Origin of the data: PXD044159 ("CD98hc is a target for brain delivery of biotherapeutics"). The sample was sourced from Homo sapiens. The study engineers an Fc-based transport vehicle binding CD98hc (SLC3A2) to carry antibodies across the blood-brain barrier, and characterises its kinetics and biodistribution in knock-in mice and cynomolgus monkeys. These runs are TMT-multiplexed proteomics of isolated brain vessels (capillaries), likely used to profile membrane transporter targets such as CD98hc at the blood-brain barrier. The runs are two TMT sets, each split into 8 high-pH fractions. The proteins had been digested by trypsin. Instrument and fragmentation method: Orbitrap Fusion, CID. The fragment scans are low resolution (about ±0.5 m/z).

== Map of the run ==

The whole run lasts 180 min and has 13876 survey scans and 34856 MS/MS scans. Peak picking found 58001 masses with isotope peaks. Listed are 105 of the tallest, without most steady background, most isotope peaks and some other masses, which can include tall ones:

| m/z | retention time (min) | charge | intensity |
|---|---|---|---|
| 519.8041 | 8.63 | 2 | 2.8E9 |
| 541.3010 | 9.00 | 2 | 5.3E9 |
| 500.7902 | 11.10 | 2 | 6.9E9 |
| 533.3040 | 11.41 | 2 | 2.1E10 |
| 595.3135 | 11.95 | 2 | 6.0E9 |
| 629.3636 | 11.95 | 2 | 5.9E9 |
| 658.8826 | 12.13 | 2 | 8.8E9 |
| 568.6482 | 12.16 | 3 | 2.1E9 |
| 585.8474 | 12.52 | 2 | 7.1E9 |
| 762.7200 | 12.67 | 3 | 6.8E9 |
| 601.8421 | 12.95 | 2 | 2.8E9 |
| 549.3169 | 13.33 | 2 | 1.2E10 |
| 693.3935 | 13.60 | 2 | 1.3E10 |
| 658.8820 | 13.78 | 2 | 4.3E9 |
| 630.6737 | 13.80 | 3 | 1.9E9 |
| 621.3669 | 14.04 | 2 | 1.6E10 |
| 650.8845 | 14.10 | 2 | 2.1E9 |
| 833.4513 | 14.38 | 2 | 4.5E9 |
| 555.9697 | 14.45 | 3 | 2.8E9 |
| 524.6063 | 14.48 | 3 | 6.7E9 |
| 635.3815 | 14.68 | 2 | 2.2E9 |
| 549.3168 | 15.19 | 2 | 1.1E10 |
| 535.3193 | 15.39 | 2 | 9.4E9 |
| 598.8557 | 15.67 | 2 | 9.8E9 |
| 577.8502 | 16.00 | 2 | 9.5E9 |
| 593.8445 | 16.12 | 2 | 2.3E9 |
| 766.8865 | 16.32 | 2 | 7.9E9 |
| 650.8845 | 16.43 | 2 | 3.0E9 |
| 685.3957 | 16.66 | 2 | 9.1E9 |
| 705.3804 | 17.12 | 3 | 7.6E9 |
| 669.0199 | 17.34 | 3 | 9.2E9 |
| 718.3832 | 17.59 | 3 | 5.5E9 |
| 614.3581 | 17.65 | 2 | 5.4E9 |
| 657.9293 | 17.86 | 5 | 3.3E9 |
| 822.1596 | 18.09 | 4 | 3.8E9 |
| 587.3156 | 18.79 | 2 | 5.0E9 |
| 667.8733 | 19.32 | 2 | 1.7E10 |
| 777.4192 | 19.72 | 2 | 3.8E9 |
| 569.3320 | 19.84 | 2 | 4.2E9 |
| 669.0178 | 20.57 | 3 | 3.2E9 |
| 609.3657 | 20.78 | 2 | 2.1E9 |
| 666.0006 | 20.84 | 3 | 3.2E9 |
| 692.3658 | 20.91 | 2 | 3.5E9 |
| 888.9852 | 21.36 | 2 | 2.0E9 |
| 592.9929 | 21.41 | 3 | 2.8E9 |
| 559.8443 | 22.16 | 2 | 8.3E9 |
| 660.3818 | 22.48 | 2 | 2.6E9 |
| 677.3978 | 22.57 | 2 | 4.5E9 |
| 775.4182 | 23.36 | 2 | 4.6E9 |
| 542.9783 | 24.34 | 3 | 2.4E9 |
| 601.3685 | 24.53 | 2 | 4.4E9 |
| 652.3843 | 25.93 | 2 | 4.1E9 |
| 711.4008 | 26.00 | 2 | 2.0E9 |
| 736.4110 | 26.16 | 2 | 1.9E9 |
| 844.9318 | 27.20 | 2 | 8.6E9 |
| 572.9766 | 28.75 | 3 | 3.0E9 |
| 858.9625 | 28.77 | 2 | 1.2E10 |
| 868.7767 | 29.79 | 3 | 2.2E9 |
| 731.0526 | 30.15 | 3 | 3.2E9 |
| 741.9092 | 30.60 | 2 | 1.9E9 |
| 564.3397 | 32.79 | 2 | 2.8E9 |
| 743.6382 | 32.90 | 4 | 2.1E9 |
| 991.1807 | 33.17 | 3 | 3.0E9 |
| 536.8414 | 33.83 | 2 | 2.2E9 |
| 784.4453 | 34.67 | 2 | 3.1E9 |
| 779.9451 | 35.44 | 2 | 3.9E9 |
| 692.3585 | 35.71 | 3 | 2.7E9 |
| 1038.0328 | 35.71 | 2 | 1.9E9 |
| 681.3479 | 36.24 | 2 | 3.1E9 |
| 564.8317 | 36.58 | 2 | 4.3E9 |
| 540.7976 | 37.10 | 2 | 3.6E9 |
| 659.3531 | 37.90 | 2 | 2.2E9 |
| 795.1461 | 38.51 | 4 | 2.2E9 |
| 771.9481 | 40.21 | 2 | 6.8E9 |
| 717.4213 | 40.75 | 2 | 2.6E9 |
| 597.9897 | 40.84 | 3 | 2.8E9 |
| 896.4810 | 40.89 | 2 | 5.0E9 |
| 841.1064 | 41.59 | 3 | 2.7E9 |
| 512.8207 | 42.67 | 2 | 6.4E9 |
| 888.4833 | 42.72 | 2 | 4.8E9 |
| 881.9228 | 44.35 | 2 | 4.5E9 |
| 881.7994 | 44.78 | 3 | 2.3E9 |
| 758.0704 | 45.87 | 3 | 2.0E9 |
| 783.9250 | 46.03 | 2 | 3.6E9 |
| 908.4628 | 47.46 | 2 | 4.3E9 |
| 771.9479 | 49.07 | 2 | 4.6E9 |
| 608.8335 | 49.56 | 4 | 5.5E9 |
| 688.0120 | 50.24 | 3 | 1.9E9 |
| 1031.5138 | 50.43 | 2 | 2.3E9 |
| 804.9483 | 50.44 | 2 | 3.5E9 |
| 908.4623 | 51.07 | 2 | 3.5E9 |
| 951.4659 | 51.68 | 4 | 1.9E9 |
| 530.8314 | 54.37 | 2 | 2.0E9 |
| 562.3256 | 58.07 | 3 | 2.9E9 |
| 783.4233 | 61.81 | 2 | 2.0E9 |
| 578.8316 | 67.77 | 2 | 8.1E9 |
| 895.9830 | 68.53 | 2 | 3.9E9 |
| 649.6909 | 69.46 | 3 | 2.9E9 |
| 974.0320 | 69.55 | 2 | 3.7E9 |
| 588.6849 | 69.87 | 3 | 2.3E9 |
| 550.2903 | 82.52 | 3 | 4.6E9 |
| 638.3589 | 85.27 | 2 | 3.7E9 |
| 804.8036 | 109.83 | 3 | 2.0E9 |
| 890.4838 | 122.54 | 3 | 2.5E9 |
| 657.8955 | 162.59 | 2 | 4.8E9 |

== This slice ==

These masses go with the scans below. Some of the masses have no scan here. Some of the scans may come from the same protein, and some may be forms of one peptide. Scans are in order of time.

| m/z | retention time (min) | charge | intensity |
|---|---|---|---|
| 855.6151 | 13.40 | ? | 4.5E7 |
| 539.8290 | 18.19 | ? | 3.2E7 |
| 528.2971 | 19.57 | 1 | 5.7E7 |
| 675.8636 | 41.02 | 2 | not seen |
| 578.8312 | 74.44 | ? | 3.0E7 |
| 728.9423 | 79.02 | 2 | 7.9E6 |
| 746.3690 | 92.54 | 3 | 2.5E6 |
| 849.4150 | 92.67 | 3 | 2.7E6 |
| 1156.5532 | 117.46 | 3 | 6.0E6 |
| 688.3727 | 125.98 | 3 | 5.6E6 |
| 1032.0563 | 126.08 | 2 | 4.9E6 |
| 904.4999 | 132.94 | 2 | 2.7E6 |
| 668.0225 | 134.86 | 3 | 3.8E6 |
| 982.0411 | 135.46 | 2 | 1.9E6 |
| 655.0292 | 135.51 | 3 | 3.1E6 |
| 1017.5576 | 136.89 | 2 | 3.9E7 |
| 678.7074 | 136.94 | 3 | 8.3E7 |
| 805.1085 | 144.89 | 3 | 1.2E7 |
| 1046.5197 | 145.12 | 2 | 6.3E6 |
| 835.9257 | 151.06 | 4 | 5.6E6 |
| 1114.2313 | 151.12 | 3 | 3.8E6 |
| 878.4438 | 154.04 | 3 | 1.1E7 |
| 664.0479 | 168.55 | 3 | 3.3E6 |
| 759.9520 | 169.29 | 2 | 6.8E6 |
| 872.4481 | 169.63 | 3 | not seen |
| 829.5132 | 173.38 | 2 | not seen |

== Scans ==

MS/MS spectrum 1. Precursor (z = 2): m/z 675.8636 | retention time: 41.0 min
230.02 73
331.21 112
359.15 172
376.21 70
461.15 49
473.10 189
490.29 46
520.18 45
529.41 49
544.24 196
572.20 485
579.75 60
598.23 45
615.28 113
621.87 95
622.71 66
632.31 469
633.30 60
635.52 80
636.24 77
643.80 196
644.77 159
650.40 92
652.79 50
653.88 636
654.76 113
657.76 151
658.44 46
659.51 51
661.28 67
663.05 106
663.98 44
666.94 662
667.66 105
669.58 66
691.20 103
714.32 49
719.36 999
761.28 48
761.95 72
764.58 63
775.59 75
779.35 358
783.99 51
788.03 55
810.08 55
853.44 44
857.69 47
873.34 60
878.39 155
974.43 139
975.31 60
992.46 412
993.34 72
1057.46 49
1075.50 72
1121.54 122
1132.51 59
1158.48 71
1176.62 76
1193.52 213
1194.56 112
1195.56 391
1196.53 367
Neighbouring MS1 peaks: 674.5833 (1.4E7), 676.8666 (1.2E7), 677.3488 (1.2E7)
Peptide call: [TMT6plex]-ENVFPGTTTR - 99%
Labelled peaks:
a1	331.21
b1	359.15
y4-NH3	461.15
b2	473.10
a3	544.24
b3	572.20
y6-NH3	615.28
y6	632.31
y6 M+1	633.30
prec-H2O²⁺	666.94
b4	719.36
y7-H2O	761.28
y7	779.35
b6	873.34
y8	878.39
b7	974.43
b7 M+1	975.31
y9	992.46
y9 M+1	993.34
b8-H2O	1057.46
b8	1075.50
b9-H2O	1158.48
b9	1176.62

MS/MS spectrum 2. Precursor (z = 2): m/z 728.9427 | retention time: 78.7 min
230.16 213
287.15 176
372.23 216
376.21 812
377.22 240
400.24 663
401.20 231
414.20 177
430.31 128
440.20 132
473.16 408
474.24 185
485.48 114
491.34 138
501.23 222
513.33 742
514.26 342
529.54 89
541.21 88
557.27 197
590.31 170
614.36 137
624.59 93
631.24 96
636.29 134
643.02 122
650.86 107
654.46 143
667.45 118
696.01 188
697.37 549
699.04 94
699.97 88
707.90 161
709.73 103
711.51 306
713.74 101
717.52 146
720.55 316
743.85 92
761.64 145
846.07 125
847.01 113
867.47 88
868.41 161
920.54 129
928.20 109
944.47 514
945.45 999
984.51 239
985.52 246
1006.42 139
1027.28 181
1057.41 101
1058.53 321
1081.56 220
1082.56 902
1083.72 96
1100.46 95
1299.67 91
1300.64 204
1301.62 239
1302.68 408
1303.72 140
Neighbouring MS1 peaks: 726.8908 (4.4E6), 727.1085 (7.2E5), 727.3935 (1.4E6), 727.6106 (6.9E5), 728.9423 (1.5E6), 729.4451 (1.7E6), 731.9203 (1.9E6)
Peptide call: [TMT6plex]-GILPQEVDK[TMT6plex] - 99%
Labelled peaks:
b1	287.15
a2	372.23
y1	376.21
y1 M+1	377.22
b2	400.24
b2 M+1	401.20
y6²⁺ or y2-H2O	473.16
y2	491.34
b3	513.33
b3 M+1	514.26
y7²⁺	529.54
y3	590.31
b6	867.47
y6	944.47
b8	1081.56

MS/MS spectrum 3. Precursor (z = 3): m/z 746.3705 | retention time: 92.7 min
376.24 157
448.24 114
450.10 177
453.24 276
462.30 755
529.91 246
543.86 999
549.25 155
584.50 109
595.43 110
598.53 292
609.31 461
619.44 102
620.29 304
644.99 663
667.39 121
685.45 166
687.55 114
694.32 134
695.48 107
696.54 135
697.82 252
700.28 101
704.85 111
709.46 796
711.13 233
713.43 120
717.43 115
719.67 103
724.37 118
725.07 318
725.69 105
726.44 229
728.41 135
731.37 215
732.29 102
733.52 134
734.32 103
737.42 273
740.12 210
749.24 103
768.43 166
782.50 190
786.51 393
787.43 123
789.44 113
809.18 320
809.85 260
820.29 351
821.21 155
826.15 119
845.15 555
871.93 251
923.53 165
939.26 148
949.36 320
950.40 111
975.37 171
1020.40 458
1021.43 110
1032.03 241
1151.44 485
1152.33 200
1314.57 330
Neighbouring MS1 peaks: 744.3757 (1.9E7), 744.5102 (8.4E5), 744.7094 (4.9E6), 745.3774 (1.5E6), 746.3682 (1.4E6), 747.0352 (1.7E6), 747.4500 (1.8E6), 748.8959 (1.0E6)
Peptide call: [TMT6plex]-GALLTTHYMAEAEAVC[Carbamidomethyl]DR - 99%
Labelled peaks:
y3	450.10
b3-H2O	453.24
b7²⁺	462.30
b8²⁺	543.86
y4	549.25
b4	584.50
b9²⁺	609.31
y5	620.29
b10²⁺	644.99
b5-H2O	667.39
b5	685.45
b11²⁺	709.46
y12-H2O²⁺	717.43
y12²⁺	726.44
y6	749.24
b6	786.51
b6 M+1	787.43
b13²⁺	809.18
y7	820.29
y7 M+1	821.21
b14²⁺	845.15
b7	923.53
y8	949.36
y8 M+1	950.40
y9	1020.40
y9 M+1	1021.43
b17²⁺	1032.03
y10	1151.44
y10 M+1	1152.33
y11	1314.57

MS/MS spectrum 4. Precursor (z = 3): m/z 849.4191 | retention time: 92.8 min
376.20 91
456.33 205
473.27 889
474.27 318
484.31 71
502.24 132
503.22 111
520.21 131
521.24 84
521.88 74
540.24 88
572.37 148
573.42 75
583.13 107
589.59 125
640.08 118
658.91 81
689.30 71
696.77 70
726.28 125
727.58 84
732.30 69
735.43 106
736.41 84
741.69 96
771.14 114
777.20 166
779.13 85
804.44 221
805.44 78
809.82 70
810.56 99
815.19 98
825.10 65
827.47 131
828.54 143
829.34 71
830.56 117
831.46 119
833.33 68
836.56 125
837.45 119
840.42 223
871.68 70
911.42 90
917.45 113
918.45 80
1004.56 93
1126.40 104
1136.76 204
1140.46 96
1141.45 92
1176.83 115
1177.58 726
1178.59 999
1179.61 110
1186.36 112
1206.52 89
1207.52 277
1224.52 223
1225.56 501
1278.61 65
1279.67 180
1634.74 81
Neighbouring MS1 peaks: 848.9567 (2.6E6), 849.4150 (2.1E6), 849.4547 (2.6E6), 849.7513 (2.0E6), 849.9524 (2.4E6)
Peptide call: [TMT6plex]-MSQIDISSGSGLNDGQWHEVR via the M+1 peak - 99%
Labelled peaks:
y7²⁺	456.33
y4	540.24
b4	689.30
y5	726.28
b5	804.44
b5 M+1	805.44
y15²⁺	815.19
y16²⁺	871.68
y7	911.42
b6	917.45
b6 M+1	918.45
b7	1004.56
b19²⁺	1136.76
y9	1140.46
b20²⁺	1186.36
b14	1634.74

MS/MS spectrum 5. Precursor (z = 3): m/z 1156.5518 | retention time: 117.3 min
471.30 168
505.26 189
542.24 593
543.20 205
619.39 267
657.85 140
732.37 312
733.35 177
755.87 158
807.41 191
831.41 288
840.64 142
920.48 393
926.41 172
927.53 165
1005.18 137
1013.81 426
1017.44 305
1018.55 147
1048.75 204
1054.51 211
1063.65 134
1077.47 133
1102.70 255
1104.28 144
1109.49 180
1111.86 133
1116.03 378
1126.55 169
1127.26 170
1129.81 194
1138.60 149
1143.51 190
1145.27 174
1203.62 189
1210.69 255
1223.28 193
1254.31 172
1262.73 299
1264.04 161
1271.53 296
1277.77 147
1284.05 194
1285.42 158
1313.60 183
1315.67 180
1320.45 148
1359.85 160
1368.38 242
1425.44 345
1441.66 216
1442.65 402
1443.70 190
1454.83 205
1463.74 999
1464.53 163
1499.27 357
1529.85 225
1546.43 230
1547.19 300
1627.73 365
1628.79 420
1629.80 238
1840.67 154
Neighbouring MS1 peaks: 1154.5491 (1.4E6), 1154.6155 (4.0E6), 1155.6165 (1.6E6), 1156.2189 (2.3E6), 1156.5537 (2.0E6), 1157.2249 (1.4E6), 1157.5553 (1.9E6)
Peptide call: [TMT6plex]-QLAPGMVQQMQSVC[Carbamidomethyl]SDC[Carbamidomethyl]N[Deamidated]GEGEVINEK[TMT6plex] - 35%; alternatively [TMT6plex]-QLAPGMVQQMQ[Deamidated]SVC[Carbamidomethyl]SDC[Carbamidomethyl]NGEGEVINEK[TMT6plex] - 20%; alternatively [TMT6plex]-QLAPGMVQQMQSVC[Carbamidomethyl]SDC[Carbamidomethyl]NGEGEVINEK[TMT6plex] via the M+1 peak - 20%; alternatively [TMT6plex]-QLAPGMVQQ[Deamidated]MQSVC[Carbamidomethyl]SDC[Carbamidomethyl]NGEGEVINEK[TMT6plex] - 15%
Labelled peaks (top candidate):
b2	471.30
y2	505.26
b3	542.24
b3 M+1	543.20
y3	619.39
y4	732.37
y4 M+1	733.35
y5	831.41
y14²⁺	920.48
b7	926.41
y16²⁺	1013.81
y7	1017.44
y7 M+1	1018.55
b8	1054.51
y18²⁺	1143.51
y9	1203.62
b21²⁺	1254.31
y20²⁺	1271.53
b10	1313.60
b23²⁺	1368.38
b24²⁺	1425.44
b11	1441.66
y24²⁺	1463.74
y25²⁺	1499.27
b13	1627.73
b13 M+1	1628.79
y14	1840.67

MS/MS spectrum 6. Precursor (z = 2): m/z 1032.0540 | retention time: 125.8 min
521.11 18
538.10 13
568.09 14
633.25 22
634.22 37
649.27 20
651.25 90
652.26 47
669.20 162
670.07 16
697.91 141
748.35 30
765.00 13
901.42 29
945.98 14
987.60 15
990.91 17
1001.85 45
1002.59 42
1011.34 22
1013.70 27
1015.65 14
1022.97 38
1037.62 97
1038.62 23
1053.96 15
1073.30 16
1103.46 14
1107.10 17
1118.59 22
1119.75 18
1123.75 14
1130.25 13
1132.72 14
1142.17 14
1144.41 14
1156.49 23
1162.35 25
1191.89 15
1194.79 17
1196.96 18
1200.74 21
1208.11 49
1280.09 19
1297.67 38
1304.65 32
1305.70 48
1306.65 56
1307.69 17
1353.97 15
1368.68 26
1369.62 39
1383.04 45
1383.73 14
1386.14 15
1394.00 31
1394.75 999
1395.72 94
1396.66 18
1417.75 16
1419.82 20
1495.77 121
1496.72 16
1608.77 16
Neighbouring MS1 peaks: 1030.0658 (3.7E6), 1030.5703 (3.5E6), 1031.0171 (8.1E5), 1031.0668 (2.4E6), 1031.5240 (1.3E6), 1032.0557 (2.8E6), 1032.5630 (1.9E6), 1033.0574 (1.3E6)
Peptide call: DGPNALTPPPTTPEWIK[TMT6plex] - 99%
Labelled peaks:
y9²⁺	649.27
b7-H2O	651.25
b7	669.20
b7 M+1	670.07
y10²⁺	697.91
y5	901.42
y6	1002.59
prec-H2O²⁺	1022.97
y8	1200.74
y9	1297.67
y10	1394.75
y10 M+1	1395.72
y11	1495.77
y11 M+1	1496.72

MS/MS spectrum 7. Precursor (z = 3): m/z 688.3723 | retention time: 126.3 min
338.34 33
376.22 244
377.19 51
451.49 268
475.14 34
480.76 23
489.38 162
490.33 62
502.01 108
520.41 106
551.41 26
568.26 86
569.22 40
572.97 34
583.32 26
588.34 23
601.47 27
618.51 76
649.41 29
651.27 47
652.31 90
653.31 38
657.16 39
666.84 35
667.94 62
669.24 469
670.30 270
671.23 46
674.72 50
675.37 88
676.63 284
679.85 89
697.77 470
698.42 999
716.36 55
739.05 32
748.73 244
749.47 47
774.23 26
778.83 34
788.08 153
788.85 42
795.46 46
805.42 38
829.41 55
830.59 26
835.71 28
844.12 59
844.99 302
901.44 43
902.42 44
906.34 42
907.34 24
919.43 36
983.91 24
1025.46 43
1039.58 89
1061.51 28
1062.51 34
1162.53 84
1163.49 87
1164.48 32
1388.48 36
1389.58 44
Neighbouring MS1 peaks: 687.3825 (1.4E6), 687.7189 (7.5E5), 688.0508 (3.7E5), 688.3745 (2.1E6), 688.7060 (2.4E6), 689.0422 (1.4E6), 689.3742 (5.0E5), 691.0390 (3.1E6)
The same neutral mass as scan 6, in a different charge state and at about the same time. The peaks in common include that scan's b7, y5, y9²⁺ and y10²⁺.
Peptide call: DGPNALTPPPTTPEWIK[TMT6plex] - 99%
Labelled peaks:
y1	376.22
y1 M+1	377.19
y5²⁺	451.49
b10²⁺	480.76
y2	489.38
y2 M+1	490.33
y6²⁺	502.01
b6	568.26
b6 M+1	569.22
y9²⁺	649.41
b7-H2O	651.27
b7-NH3	652.31
b7-NH3 M+1	653.31
b7	669.24
b7 M+1	670.30
y3	675.37
y10²⁺	697.77
y11²⁺	748.73
b15-H2O²⁺	778.83
b15²⁺	788.08
y5	901.44
b11	1061.51
b12	1162.53
b14	1388.48

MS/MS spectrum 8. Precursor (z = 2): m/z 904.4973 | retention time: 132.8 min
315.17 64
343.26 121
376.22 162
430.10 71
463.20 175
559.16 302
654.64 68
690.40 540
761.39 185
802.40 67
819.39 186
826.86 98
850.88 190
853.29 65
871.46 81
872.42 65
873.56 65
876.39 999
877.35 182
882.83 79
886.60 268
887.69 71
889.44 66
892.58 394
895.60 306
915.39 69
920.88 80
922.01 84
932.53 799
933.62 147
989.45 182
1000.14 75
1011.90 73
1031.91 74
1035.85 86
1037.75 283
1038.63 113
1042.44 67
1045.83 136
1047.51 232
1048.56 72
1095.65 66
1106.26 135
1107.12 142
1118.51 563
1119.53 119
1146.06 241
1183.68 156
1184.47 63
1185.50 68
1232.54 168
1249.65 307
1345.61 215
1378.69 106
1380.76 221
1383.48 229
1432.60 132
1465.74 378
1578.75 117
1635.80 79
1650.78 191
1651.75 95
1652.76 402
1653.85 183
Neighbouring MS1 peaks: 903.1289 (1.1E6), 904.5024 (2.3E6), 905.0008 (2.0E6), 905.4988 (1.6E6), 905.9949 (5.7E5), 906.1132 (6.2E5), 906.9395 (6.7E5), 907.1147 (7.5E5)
Peptide call: [TMT6plex]-LSEMADLENLSK[TMT6plex] - 99%
Labelled peaks:
a1	315.17
b1	343.26
y1	376.22
b2	430.10
y2	463.20
b3	559.16
y4	690.40
b5	761.39
y5-NH3	802.40
y5	819.39
b6	876.39
b6 M+1	877.35
prec-H2O²⁺	895.60
y6-NH3	915.39
y6	932.53
y6 M+1	933.62
b7	989.45
y7	1047.51
y7 M+1	1048.56
y8 or b8	1118.51
b9	1232.54
y9	1249.65
b10	1345.61
y10	1378.69
b11	1432.60
y11	1465.74

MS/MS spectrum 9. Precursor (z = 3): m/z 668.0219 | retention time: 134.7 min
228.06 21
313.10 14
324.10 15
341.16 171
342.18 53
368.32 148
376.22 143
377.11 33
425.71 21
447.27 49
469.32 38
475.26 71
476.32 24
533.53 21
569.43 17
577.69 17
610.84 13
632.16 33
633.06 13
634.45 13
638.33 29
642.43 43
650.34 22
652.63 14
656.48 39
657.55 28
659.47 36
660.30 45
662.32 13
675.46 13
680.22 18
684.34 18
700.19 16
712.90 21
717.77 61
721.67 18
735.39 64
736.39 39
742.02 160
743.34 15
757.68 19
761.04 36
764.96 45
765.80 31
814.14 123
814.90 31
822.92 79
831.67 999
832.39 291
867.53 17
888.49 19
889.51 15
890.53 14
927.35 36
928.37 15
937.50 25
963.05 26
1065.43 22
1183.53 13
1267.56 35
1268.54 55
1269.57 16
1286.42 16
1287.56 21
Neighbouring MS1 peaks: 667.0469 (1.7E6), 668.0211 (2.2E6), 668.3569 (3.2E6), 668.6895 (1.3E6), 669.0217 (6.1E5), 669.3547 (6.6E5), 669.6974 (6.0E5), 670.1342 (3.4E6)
Peptide call: NLIPMDPNGLSDPYVK[TMT6plex] - 99%
Labelled peaks:
b2	228.06
b3	341.16
y4²⁺	368.32
y1	376.22
y1 M+1	377.11
y5²⁺	425.71
y6²⁺	469.32
y2	475.26
y2 M+1	476.32
y3	638.33
y10²⁺	660.30
b6	684.34
y4	735.39
y4 M+1	736.39
b15²⁺	814.14
y13²⁺	831.67
y5-H2O	832.39
y6	937.50
b10	1065.43
b12	1267.56

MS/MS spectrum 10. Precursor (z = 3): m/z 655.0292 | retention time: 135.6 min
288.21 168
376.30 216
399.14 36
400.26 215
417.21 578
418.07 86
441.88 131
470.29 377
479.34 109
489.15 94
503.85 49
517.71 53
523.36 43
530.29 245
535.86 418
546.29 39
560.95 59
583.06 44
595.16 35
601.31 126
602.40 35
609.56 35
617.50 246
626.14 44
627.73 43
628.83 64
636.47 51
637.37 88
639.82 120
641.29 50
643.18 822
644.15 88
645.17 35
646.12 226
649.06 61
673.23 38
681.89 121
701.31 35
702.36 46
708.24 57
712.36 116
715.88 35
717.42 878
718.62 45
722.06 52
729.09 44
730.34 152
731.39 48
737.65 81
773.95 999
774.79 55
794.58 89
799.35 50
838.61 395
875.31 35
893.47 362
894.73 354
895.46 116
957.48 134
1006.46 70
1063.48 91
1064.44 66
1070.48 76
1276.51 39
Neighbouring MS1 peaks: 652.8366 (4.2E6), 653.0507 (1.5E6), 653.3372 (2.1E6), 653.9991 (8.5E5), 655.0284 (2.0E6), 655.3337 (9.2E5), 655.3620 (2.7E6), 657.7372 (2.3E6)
Peptide call: [TMT6plex]-AVPSGASTGIYEALELR - 99%
Labelled peaks:
y2	288.21
y3-H2O	399.14
b2	400.26
y3	417.21
y3 M+1	418.07
b8-H2O²⁺	441.88
b9-H2O²⁺	470.29
b9²⁺ or b3-H2O	479.34
y8²⁺	503.85
y9-H2O²⁺	523.36
y4	530.29
b10²⁺	535.86
y10²⁺	583.06
y5	601.31
y5 M+1	602.40
b11²⁺ or y11-H2O²⁺	617.50
b5	641.29
b6	712.36
b13²⁺	717.42
y6	730.34
y6 M+1	731.39
b14²⁺	773.95
b7	799.35
b15²⁺	838.61
y7	893.47
b16²⁺	894.73
b9	957.48
y8	1006.46
y9	1063.48
y9 M+1	1064.44
b10	1070.48

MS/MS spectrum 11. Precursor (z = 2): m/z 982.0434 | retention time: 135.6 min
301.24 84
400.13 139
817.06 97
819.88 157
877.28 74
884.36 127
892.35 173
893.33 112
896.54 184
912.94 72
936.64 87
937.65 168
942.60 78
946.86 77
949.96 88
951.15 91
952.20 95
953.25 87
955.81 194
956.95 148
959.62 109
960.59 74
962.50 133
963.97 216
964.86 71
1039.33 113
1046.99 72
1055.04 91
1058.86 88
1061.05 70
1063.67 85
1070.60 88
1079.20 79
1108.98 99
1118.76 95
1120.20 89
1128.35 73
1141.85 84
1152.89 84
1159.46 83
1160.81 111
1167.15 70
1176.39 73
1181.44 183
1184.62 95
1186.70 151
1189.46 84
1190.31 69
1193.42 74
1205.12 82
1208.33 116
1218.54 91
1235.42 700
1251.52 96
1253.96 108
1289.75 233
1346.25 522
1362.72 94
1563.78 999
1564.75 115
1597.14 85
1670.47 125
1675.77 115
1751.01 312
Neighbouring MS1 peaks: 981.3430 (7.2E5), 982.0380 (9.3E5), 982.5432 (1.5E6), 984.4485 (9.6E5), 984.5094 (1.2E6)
The same neutral mass as scan 10, at another charge and at about the same time. Shared peaks include scan 10's b2, b10 and y9.
Peptide call: [TMT6plex]-AVPSGASTGIYEALELR - 50%
Labelled peaks:
b1	301.24
b2	400.13
y9	1063.67
b10	1070.60
y11	1251.52
b12	1362.72
y15	1563.78
y15 M+1	1564.75
b15	1675.77

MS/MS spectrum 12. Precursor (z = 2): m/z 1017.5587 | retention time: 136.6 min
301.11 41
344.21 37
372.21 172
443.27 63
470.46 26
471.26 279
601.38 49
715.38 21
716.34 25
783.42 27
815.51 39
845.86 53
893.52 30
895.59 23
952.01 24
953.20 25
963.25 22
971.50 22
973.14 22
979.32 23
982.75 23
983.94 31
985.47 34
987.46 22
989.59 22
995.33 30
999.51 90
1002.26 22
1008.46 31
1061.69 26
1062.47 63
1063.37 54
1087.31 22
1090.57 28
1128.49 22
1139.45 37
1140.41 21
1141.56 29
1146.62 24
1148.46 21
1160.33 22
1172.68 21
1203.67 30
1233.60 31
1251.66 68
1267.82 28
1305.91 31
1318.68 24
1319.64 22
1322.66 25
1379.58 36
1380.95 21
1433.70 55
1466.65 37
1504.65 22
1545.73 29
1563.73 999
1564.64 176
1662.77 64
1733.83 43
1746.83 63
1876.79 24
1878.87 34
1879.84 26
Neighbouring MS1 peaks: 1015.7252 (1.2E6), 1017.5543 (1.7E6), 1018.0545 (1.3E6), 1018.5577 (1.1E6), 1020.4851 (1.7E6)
Compared with scan 10, this peptide measures about 71.04 Da heavier. Shared peaks include that scan's y5 and y7. Shifted by that mass: scan 10's b2 to 471.26 (b3 here), b6 to 783.42 (b7 here), b10 to 1141.56 (b11 here).
Peptide call: [TMT6plex]-AAVPSGASTGIYEALELR - 99%
Labelled peaks:
b1	301.11
a2	344.21
b2	372.21
a3	443.27
b3	471.26
y5	601.38
b7	783.42
y7	893.52
b9	971.50
prec-H2O²⁺	1008.46
b11	1141.56
y10-H2O	1146.62
y11-H2O	1233.60
y11	1251.66
y12	1322.66
y13	1379.58
b13	1433.70
y14	1466.65
b14	1504.65
y15-H2O	1545.73
y15	1563.73
y15 M+1	1564.64
y16	1662.77
y17	1733.83
b16	1746.83

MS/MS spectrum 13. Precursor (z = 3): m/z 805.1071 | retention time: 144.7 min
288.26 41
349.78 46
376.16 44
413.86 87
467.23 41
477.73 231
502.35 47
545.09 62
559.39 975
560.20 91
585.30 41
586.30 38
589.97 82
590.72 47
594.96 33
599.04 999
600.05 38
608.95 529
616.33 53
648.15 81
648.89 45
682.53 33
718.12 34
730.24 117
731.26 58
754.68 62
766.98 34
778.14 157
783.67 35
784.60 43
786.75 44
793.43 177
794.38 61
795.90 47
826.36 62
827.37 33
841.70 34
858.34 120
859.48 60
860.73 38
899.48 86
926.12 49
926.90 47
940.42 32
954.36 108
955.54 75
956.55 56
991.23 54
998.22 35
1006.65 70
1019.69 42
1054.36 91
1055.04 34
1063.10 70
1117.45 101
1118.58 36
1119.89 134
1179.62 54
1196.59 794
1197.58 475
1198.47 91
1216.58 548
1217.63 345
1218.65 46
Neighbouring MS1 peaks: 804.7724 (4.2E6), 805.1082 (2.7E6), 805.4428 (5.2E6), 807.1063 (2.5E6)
Peptide call: [TMT6plex]-EPELQQYVPQLQN[Deamidated]NTILR - 65%; alternatively [TMT6plex]-EPELQQYVPQLQ[Deamidated]NNTILR - 25%; alternatively [TMT6plex]-EPELQQYVPQLQNNTILR via the M+1 peak - 5%
Labelled peaks (top candidate):
y2	288.26
b5²⁺	413.86
b6²⁺ or y8-H2O²⁺	477.73
y4	502.35
b7²⁺	559.39
b3	585.30
y10²⁺	599.04
b8²⁺	608.95
y5	616.33
y12²⁺	730.24
b11²⁺	778.14
b5	826.36
b5 M+1	827.37
y14²⁺	858.34
b13²⁺	899.48
b6	954.36
b6 M+1	955.54
b16-H2O²⁺	1054.36
b7	1117.45
b7 M+1	1118.58
b17²⁺	1119.89
b8	1216.58
b8 M+1	1217.63

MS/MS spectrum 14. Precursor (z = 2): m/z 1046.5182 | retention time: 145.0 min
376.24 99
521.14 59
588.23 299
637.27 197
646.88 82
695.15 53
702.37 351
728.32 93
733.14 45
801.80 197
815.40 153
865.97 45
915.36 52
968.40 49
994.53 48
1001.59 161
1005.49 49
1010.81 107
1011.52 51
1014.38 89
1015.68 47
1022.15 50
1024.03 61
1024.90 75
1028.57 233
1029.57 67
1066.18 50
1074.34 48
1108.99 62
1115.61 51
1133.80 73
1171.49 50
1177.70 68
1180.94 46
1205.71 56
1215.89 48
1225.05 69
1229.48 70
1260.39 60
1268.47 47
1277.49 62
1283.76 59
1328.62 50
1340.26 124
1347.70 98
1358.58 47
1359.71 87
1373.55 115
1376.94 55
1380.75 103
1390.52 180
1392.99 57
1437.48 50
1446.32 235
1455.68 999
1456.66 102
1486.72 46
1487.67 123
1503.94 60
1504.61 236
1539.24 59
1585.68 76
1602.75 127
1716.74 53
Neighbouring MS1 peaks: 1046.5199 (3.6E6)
Peptide call: FDVQFPENNWINPDK[TMT6plex] - 99%
Labelled peaks:
y1	376.24
y3	588.23
b5	637.27
y4	702.37
y10²⁺	728.32
y11²⁺	801.80
y5	815.40
y12²⁺	865.97
y13²⁺	915.36
y6	1001.59
b9-NH3	1074.34
y7	1115.61
y8	1229.48
b10-NH3	1260.39
b10	1277.49
y9	1358.58
b11-NH3	1373.55
b11	1390.52
y10	1455.68
y10 M+1	1456.66
b12-H2O	1486.72
b12-NH3	1487.67
b12	1504.61
y11-NH3	1585.68
y11	1602.75
b14	1716.74

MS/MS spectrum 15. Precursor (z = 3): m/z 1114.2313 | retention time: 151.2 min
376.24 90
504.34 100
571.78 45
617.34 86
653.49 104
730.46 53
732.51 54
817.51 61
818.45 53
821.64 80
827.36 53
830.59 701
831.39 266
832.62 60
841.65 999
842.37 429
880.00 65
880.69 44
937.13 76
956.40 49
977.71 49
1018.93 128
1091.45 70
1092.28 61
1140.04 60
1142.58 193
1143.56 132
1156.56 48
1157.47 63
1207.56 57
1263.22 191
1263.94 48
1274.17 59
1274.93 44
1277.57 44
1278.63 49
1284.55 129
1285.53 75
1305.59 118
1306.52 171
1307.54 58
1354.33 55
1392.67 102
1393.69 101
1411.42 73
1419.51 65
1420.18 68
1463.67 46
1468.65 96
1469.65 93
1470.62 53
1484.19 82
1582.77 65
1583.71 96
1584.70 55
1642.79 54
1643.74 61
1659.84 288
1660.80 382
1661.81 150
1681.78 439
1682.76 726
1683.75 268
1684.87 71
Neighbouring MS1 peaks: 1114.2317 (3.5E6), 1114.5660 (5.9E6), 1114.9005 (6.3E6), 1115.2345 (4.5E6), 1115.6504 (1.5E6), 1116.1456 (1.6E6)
Peptide call: [TMT6plex]-LLNQEEGEYYNVPVADADNC[Carbamidomethyl]SLLQK[TMT6plex] - 99%
Labelled peaks:
y1	376.24
y2	504.34
y3	617.34
b9²⁺	653.49
y4	730.46
y11²⁺	732.51
y5	817.51
b5	827.36
y13²⁺	830.59
b12²⁺	841.65
y14²⁺	880.00
y15²⁺	937.13
b6	956.40
y16²⁺	1018.93
b8	1142.58
b8 M+1	1143.56
y9	1277.57
b9	1305.59
b21²⁺	1306.52
y10	1392.67
y10 M+1	1393.69
y11	1463.67
b10	1468.65
b10 M+1	1469.65
b11	1582.77
y13-NH3	1642.79
y13-NH3 M+1	1643.74
y13	1659.84
b12	1681.78

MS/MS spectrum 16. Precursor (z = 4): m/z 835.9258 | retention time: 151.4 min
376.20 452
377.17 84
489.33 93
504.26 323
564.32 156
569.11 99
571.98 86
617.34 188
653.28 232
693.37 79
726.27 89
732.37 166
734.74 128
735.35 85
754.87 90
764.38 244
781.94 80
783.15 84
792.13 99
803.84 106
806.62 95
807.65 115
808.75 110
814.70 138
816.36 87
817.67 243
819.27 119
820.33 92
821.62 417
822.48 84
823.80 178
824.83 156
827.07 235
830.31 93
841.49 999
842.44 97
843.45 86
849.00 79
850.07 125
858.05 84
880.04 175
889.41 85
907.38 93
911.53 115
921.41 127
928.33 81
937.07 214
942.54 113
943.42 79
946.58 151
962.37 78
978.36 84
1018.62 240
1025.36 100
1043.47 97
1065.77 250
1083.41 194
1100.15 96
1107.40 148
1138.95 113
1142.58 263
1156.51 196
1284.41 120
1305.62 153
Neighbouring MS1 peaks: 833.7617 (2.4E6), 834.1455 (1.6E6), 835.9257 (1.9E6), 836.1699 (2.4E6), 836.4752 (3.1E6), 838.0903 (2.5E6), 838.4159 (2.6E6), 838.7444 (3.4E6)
Same neutral mass as scan 15, in a different charge state and at about the same time. The peaks in common include that scan's y1, y2, y3, y11²⁺, y13²⁺, y14²⁺, y15²⁺ and y16²⁺.
Peptide call: [TMT6plex]-LLNQEEGEYYNVPVADADNC[Carbamidomethyl]SLLQK[TMT6plex] - 99%
Labelled peaks:
y1	376.20
y1 M+1	377.17
y6²⁺	489.33
y2	504.26
y3	617.34
y11²⁺	732.37
y12²⁺	781.94
y13-H2O²⁺	821.62
y13²⁺	830.31
b12²⁺	841.49
y14²⁺	880.04
y15²⁺	937.07
y16²⁺	1018.62
y17²⁺	1100.15
b8	1142.58
b9	1305.62

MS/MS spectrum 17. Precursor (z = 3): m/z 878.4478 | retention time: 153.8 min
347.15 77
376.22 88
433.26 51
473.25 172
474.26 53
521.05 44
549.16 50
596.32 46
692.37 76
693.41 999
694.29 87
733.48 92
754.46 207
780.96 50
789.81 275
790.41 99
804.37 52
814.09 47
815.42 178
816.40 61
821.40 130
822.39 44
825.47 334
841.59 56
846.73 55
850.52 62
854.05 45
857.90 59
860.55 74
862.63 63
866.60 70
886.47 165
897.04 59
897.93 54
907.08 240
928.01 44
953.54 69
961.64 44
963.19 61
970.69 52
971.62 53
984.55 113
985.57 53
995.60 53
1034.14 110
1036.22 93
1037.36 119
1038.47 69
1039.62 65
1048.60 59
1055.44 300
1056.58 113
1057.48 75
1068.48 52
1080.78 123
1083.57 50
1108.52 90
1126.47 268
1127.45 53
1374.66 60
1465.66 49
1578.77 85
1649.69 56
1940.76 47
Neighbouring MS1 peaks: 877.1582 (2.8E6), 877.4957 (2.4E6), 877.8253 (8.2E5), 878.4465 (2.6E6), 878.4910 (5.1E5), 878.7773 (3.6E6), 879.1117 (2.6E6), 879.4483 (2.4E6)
Peptide call: TFC[Carbamidomethyl]GTPDYIAPEIIAYQPYGK[TMT6plex] - 99%
Labelled peaks:
y4²⁺	347.15
y1	376.22
y2	433.26
b5-H2O	549.16
y3	596.32
y4	693.41
y4 M+1	694.29
b13²⁺	733.48
y11²⁺	754.46
b14²⁺ or y12²⁺	789.81
y5-NH3	804.37
y5	821.40
y5 M+1	822.39
b15²⁺	825.47
y13²⁺	846.73
b16²⁺	907.08
y14²⁺	928.01
y6	984.55
y16²⁺	1034.14
b9-H2O	1037.36
b9-H2O M+1	1038.47
b9	1055.44
b9 M+1	1056.58
b10-H2O	1108.52
b10	1126.47
b10 M+1	1127.45
b13	1465.66
b14 or y12	1578.77
b15	1649.69
b17	1940.76

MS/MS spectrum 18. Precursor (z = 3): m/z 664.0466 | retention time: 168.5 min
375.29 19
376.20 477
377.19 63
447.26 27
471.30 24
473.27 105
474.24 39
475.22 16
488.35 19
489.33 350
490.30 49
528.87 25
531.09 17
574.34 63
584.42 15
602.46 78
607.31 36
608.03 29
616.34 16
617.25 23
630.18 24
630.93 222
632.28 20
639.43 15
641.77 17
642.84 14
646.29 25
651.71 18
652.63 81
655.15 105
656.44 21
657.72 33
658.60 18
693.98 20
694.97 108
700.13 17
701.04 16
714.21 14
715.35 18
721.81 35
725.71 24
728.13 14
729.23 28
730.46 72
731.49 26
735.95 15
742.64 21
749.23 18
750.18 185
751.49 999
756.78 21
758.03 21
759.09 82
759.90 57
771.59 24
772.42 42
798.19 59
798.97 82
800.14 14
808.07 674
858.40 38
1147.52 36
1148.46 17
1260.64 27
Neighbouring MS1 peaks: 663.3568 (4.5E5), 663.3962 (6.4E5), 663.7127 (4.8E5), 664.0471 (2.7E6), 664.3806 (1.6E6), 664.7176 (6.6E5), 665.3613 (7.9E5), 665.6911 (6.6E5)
Peptide call: [TMT6plex]-EVSALEC[Carbamidomethyl]EIQLLK[TMT6plex] - 99%
Labelled peaks:
y1	376.20
y1 M+1	377.19
y2-H2O	471.30
y2	489.33
y2 M+1	490.30
b8²⁺	574.34
y3	602.46
b4	616.34
b9²⁺	630.93
b10²⁺	694.97
y4	730.46
y4 M+1	731.49
b11²⁺	751.49
b12-H2O²⁺	798.97
b12²⁺	808.07
b6	858.40
b8	1147.52
b8 M+1	1148.46
b9	1260.64

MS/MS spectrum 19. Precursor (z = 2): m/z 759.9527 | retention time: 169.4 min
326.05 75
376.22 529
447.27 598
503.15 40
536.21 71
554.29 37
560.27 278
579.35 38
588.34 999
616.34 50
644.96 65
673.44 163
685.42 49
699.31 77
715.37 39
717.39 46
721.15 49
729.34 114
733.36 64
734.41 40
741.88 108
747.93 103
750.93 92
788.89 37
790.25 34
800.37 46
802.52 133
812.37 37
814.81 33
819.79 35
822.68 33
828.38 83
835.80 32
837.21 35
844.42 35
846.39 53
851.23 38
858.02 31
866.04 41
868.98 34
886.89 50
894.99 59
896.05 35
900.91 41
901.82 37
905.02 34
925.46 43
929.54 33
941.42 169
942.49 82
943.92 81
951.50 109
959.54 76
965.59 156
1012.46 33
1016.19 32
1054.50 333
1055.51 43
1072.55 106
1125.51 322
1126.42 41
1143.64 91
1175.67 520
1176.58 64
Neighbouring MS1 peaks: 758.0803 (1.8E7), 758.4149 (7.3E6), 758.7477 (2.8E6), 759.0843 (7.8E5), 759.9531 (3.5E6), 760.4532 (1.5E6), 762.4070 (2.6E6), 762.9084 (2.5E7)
Peptide call: [TMT6plex]-LC[Carbamidomethyl]GEIVELK[TMT6plex] - 40%; alternatively [TMT6plex]-LC[Carbamidomethyl]GIEVELK[TMT6plex] - 25%
The order of two neighbouring residues is in doubt.
Labelled peaks (top candidate):
y1	376.22
b3	560.27
y4	717.39
prec-H2O²⁺	750.93
b5	802.52
y6	959.54
b7-H2O	1012.46
b8-H2O	1125.51
b8-H2O M+1	1126.42
b8	1143.64

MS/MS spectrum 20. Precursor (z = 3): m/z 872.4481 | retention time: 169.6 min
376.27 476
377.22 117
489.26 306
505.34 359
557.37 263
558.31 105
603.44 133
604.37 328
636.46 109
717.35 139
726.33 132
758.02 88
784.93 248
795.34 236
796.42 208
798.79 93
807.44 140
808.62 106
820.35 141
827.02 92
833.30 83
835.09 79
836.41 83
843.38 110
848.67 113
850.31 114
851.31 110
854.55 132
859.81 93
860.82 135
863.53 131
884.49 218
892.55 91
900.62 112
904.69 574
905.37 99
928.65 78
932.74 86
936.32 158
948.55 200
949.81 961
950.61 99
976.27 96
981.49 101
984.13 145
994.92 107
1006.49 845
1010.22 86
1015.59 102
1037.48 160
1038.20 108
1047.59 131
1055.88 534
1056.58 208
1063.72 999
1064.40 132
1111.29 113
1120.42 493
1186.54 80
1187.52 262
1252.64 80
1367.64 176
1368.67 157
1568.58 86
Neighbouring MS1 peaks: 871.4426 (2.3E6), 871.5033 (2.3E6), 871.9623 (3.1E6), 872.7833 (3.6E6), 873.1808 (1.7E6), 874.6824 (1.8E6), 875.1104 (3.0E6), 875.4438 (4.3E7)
Peptide call: [TMT6plex]-DPTEYTGPESYVAQMIVEK[TMT6plex] - 90%
Labelled peaks:
y1	376.27
y1 M+1	377.22
y6²⁺	489.26
y2	505.34
y3	604.37
y4	717.35
b11-H2O²⁺	726.33
b12²⁺	784.93
a5	807.44
b13²⁺	820.35
b5	835.09
y5	848.67
b14²⁺	884.49
b6	936.32
b15²⁺	949.81
b16²⁺	1006.49
y16²⁺	1037.48
y7	1047.59
b17²⁺	1055.88
b18²⁺	1120.42
b12	1568.58

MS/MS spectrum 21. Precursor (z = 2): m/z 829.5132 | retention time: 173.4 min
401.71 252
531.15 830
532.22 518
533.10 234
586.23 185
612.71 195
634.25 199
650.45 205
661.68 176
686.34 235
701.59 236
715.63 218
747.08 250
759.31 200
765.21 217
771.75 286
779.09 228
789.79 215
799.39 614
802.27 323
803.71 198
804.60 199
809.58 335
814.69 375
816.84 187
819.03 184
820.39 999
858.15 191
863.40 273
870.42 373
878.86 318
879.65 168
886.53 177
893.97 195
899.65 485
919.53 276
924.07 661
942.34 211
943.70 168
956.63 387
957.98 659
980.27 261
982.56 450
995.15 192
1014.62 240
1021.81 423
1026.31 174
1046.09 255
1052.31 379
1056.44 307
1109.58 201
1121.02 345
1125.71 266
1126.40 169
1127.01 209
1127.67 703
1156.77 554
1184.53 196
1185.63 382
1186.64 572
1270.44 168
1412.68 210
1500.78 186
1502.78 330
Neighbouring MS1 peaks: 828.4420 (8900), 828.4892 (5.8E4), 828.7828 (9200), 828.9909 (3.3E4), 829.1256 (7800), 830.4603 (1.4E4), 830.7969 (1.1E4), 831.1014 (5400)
Peptide call: unidentified

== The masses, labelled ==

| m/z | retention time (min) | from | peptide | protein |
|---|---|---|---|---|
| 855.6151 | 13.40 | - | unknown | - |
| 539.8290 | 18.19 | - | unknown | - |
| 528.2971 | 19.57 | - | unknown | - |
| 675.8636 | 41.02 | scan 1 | [TMT6plex]-ENVFPGTTTR | PRKCG |
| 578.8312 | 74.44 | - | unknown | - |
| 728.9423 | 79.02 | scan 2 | [TMT6plex]-GILPQEVDK[TMT6plex] | ABCA8 |
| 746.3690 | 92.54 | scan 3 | [TMT6plex]-GALLTTHYMAEAEAVC[Carbamidomethyl]DR | ABCA8 (or a close relative) |
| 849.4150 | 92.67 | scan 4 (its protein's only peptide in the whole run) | [TMT6plex]-MSQIDISSGSGLNDGQWHEVR via the M+1 peak | CNTNAP2 (rests on one peptide) |
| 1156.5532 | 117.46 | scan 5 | [TMT6plex]-QLAPGMVQQMQSVC[Carbamidomethyl]SDC[Carbamidomethyl]N[Deamidated]GEGEVINEK[TMT6plex] (modification uncertain) | DNAJA2 |
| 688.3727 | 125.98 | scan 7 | DGPNALTPPPTTPEWIK[TMT6plex] | ATP1A1 |
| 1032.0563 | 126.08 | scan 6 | DGPNALTPPPTTPEWIK[TMT6plex] | ATP1A1 |
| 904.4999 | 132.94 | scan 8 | [TMT6plex]-LSEMADLENLSK[TMT6plex] | ABCA8 |
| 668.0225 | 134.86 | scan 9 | NLIPMDPNGLSDPYVK[TMT6plex] | PRKCG (or a close relative) |
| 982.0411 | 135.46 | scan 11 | [TMT6plex]-AVPSGASTGIYEALELR (uncertain) | ENO1 (or a close relative), if the peptide is right |
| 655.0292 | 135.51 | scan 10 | [TMT6plex]-AVPSGASTGIYEALELR | ENO1 (or a close relative) |
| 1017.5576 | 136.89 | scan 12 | [TMT6plex]-AAVPSGASTGIYEALELR | ENO1 (or a close relative) |
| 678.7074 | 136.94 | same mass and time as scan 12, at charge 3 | [TMT6plex]-AAVPSGASTGIYEALELR | ENO1 (or a close relative) |
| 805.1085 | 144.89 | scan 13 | [TMT6plex]-EPELQQYVPQLQN[Deamidated]NTILR (modification uncertain) | EIF3A |
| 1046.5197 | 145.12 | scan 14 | FDVQFPENNWINPDK[TMT6plex] | DNAJA2 |
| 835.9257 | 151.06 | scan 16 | [TMT6plex]-LLNQEEGEYYNVPVADADNC[Carbamidomethyl]SLLQK[TMT6plex] | PRKCG |
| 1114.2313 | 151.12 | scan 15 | [TMT6plex]-LLNQEEGEYYNVPVADADNC[Carbamidomethyl]SLLQK[TMT6plex] | PRKCG |
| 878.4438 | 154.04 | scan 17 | TFC[Carbamidomethyl]GTPDYIAPEIIAYQPYGK[TMT6plex] | PRKCG (or a close relative) |
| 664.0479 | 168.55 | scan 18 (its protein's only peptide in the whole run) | [TMT6plex]-EVSALEC[Carbamidomethyl]EIQLLK[TMT6plex] | MAP3K3 (rests on one peptide) |
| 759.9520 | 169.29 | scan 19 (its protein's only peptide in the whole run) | [TMT6plex]-LC[Carbamidomethyl]GEIVELK[TMT6plex] (only a guess) | CEP72, if the peptide is right (rests on one peptide) |
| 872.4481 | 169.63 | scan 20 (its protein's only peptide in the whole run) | [TMT6plex]-DPTEYTGPESYVAQMIVEK[TMT6plex] | ITPR2 (rests on one peptide) |
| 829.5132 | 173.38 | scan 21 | unknown | - |

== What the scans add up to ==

- Scans 1, 9, 15, 16 and 17: 4 peptides of Protein kinase C gamma type (PRKCG, P05129). These scans cover residues 182-197, 277-301 and 504-534 of its 697 residues. 2 of the peptides could also come from a close relative.
- Scans 2, 3 and 8: 3 peptides of ABC-type organic anion transporter ABCA8 (ABCA8, O94911). These scans cover residues 547-558, 587-595 and 1470-1487 of its 1621 residues. 1 of the peptides could also come from a close relative.
- Scans 5 and 14: 2 peptides of DnaJ homolog subfamily A member 2 (DNAJA2, O60884). These scans cover residues 173-199 and 333-347 of its 412 residues.
- Scans 10 and 12: 2 peptides of Alpha-enolase (ENO1, P06733). These scans cover residues 33-50 of its 434 residues. Each could also come from a close relative. Scan 11 may belong here too.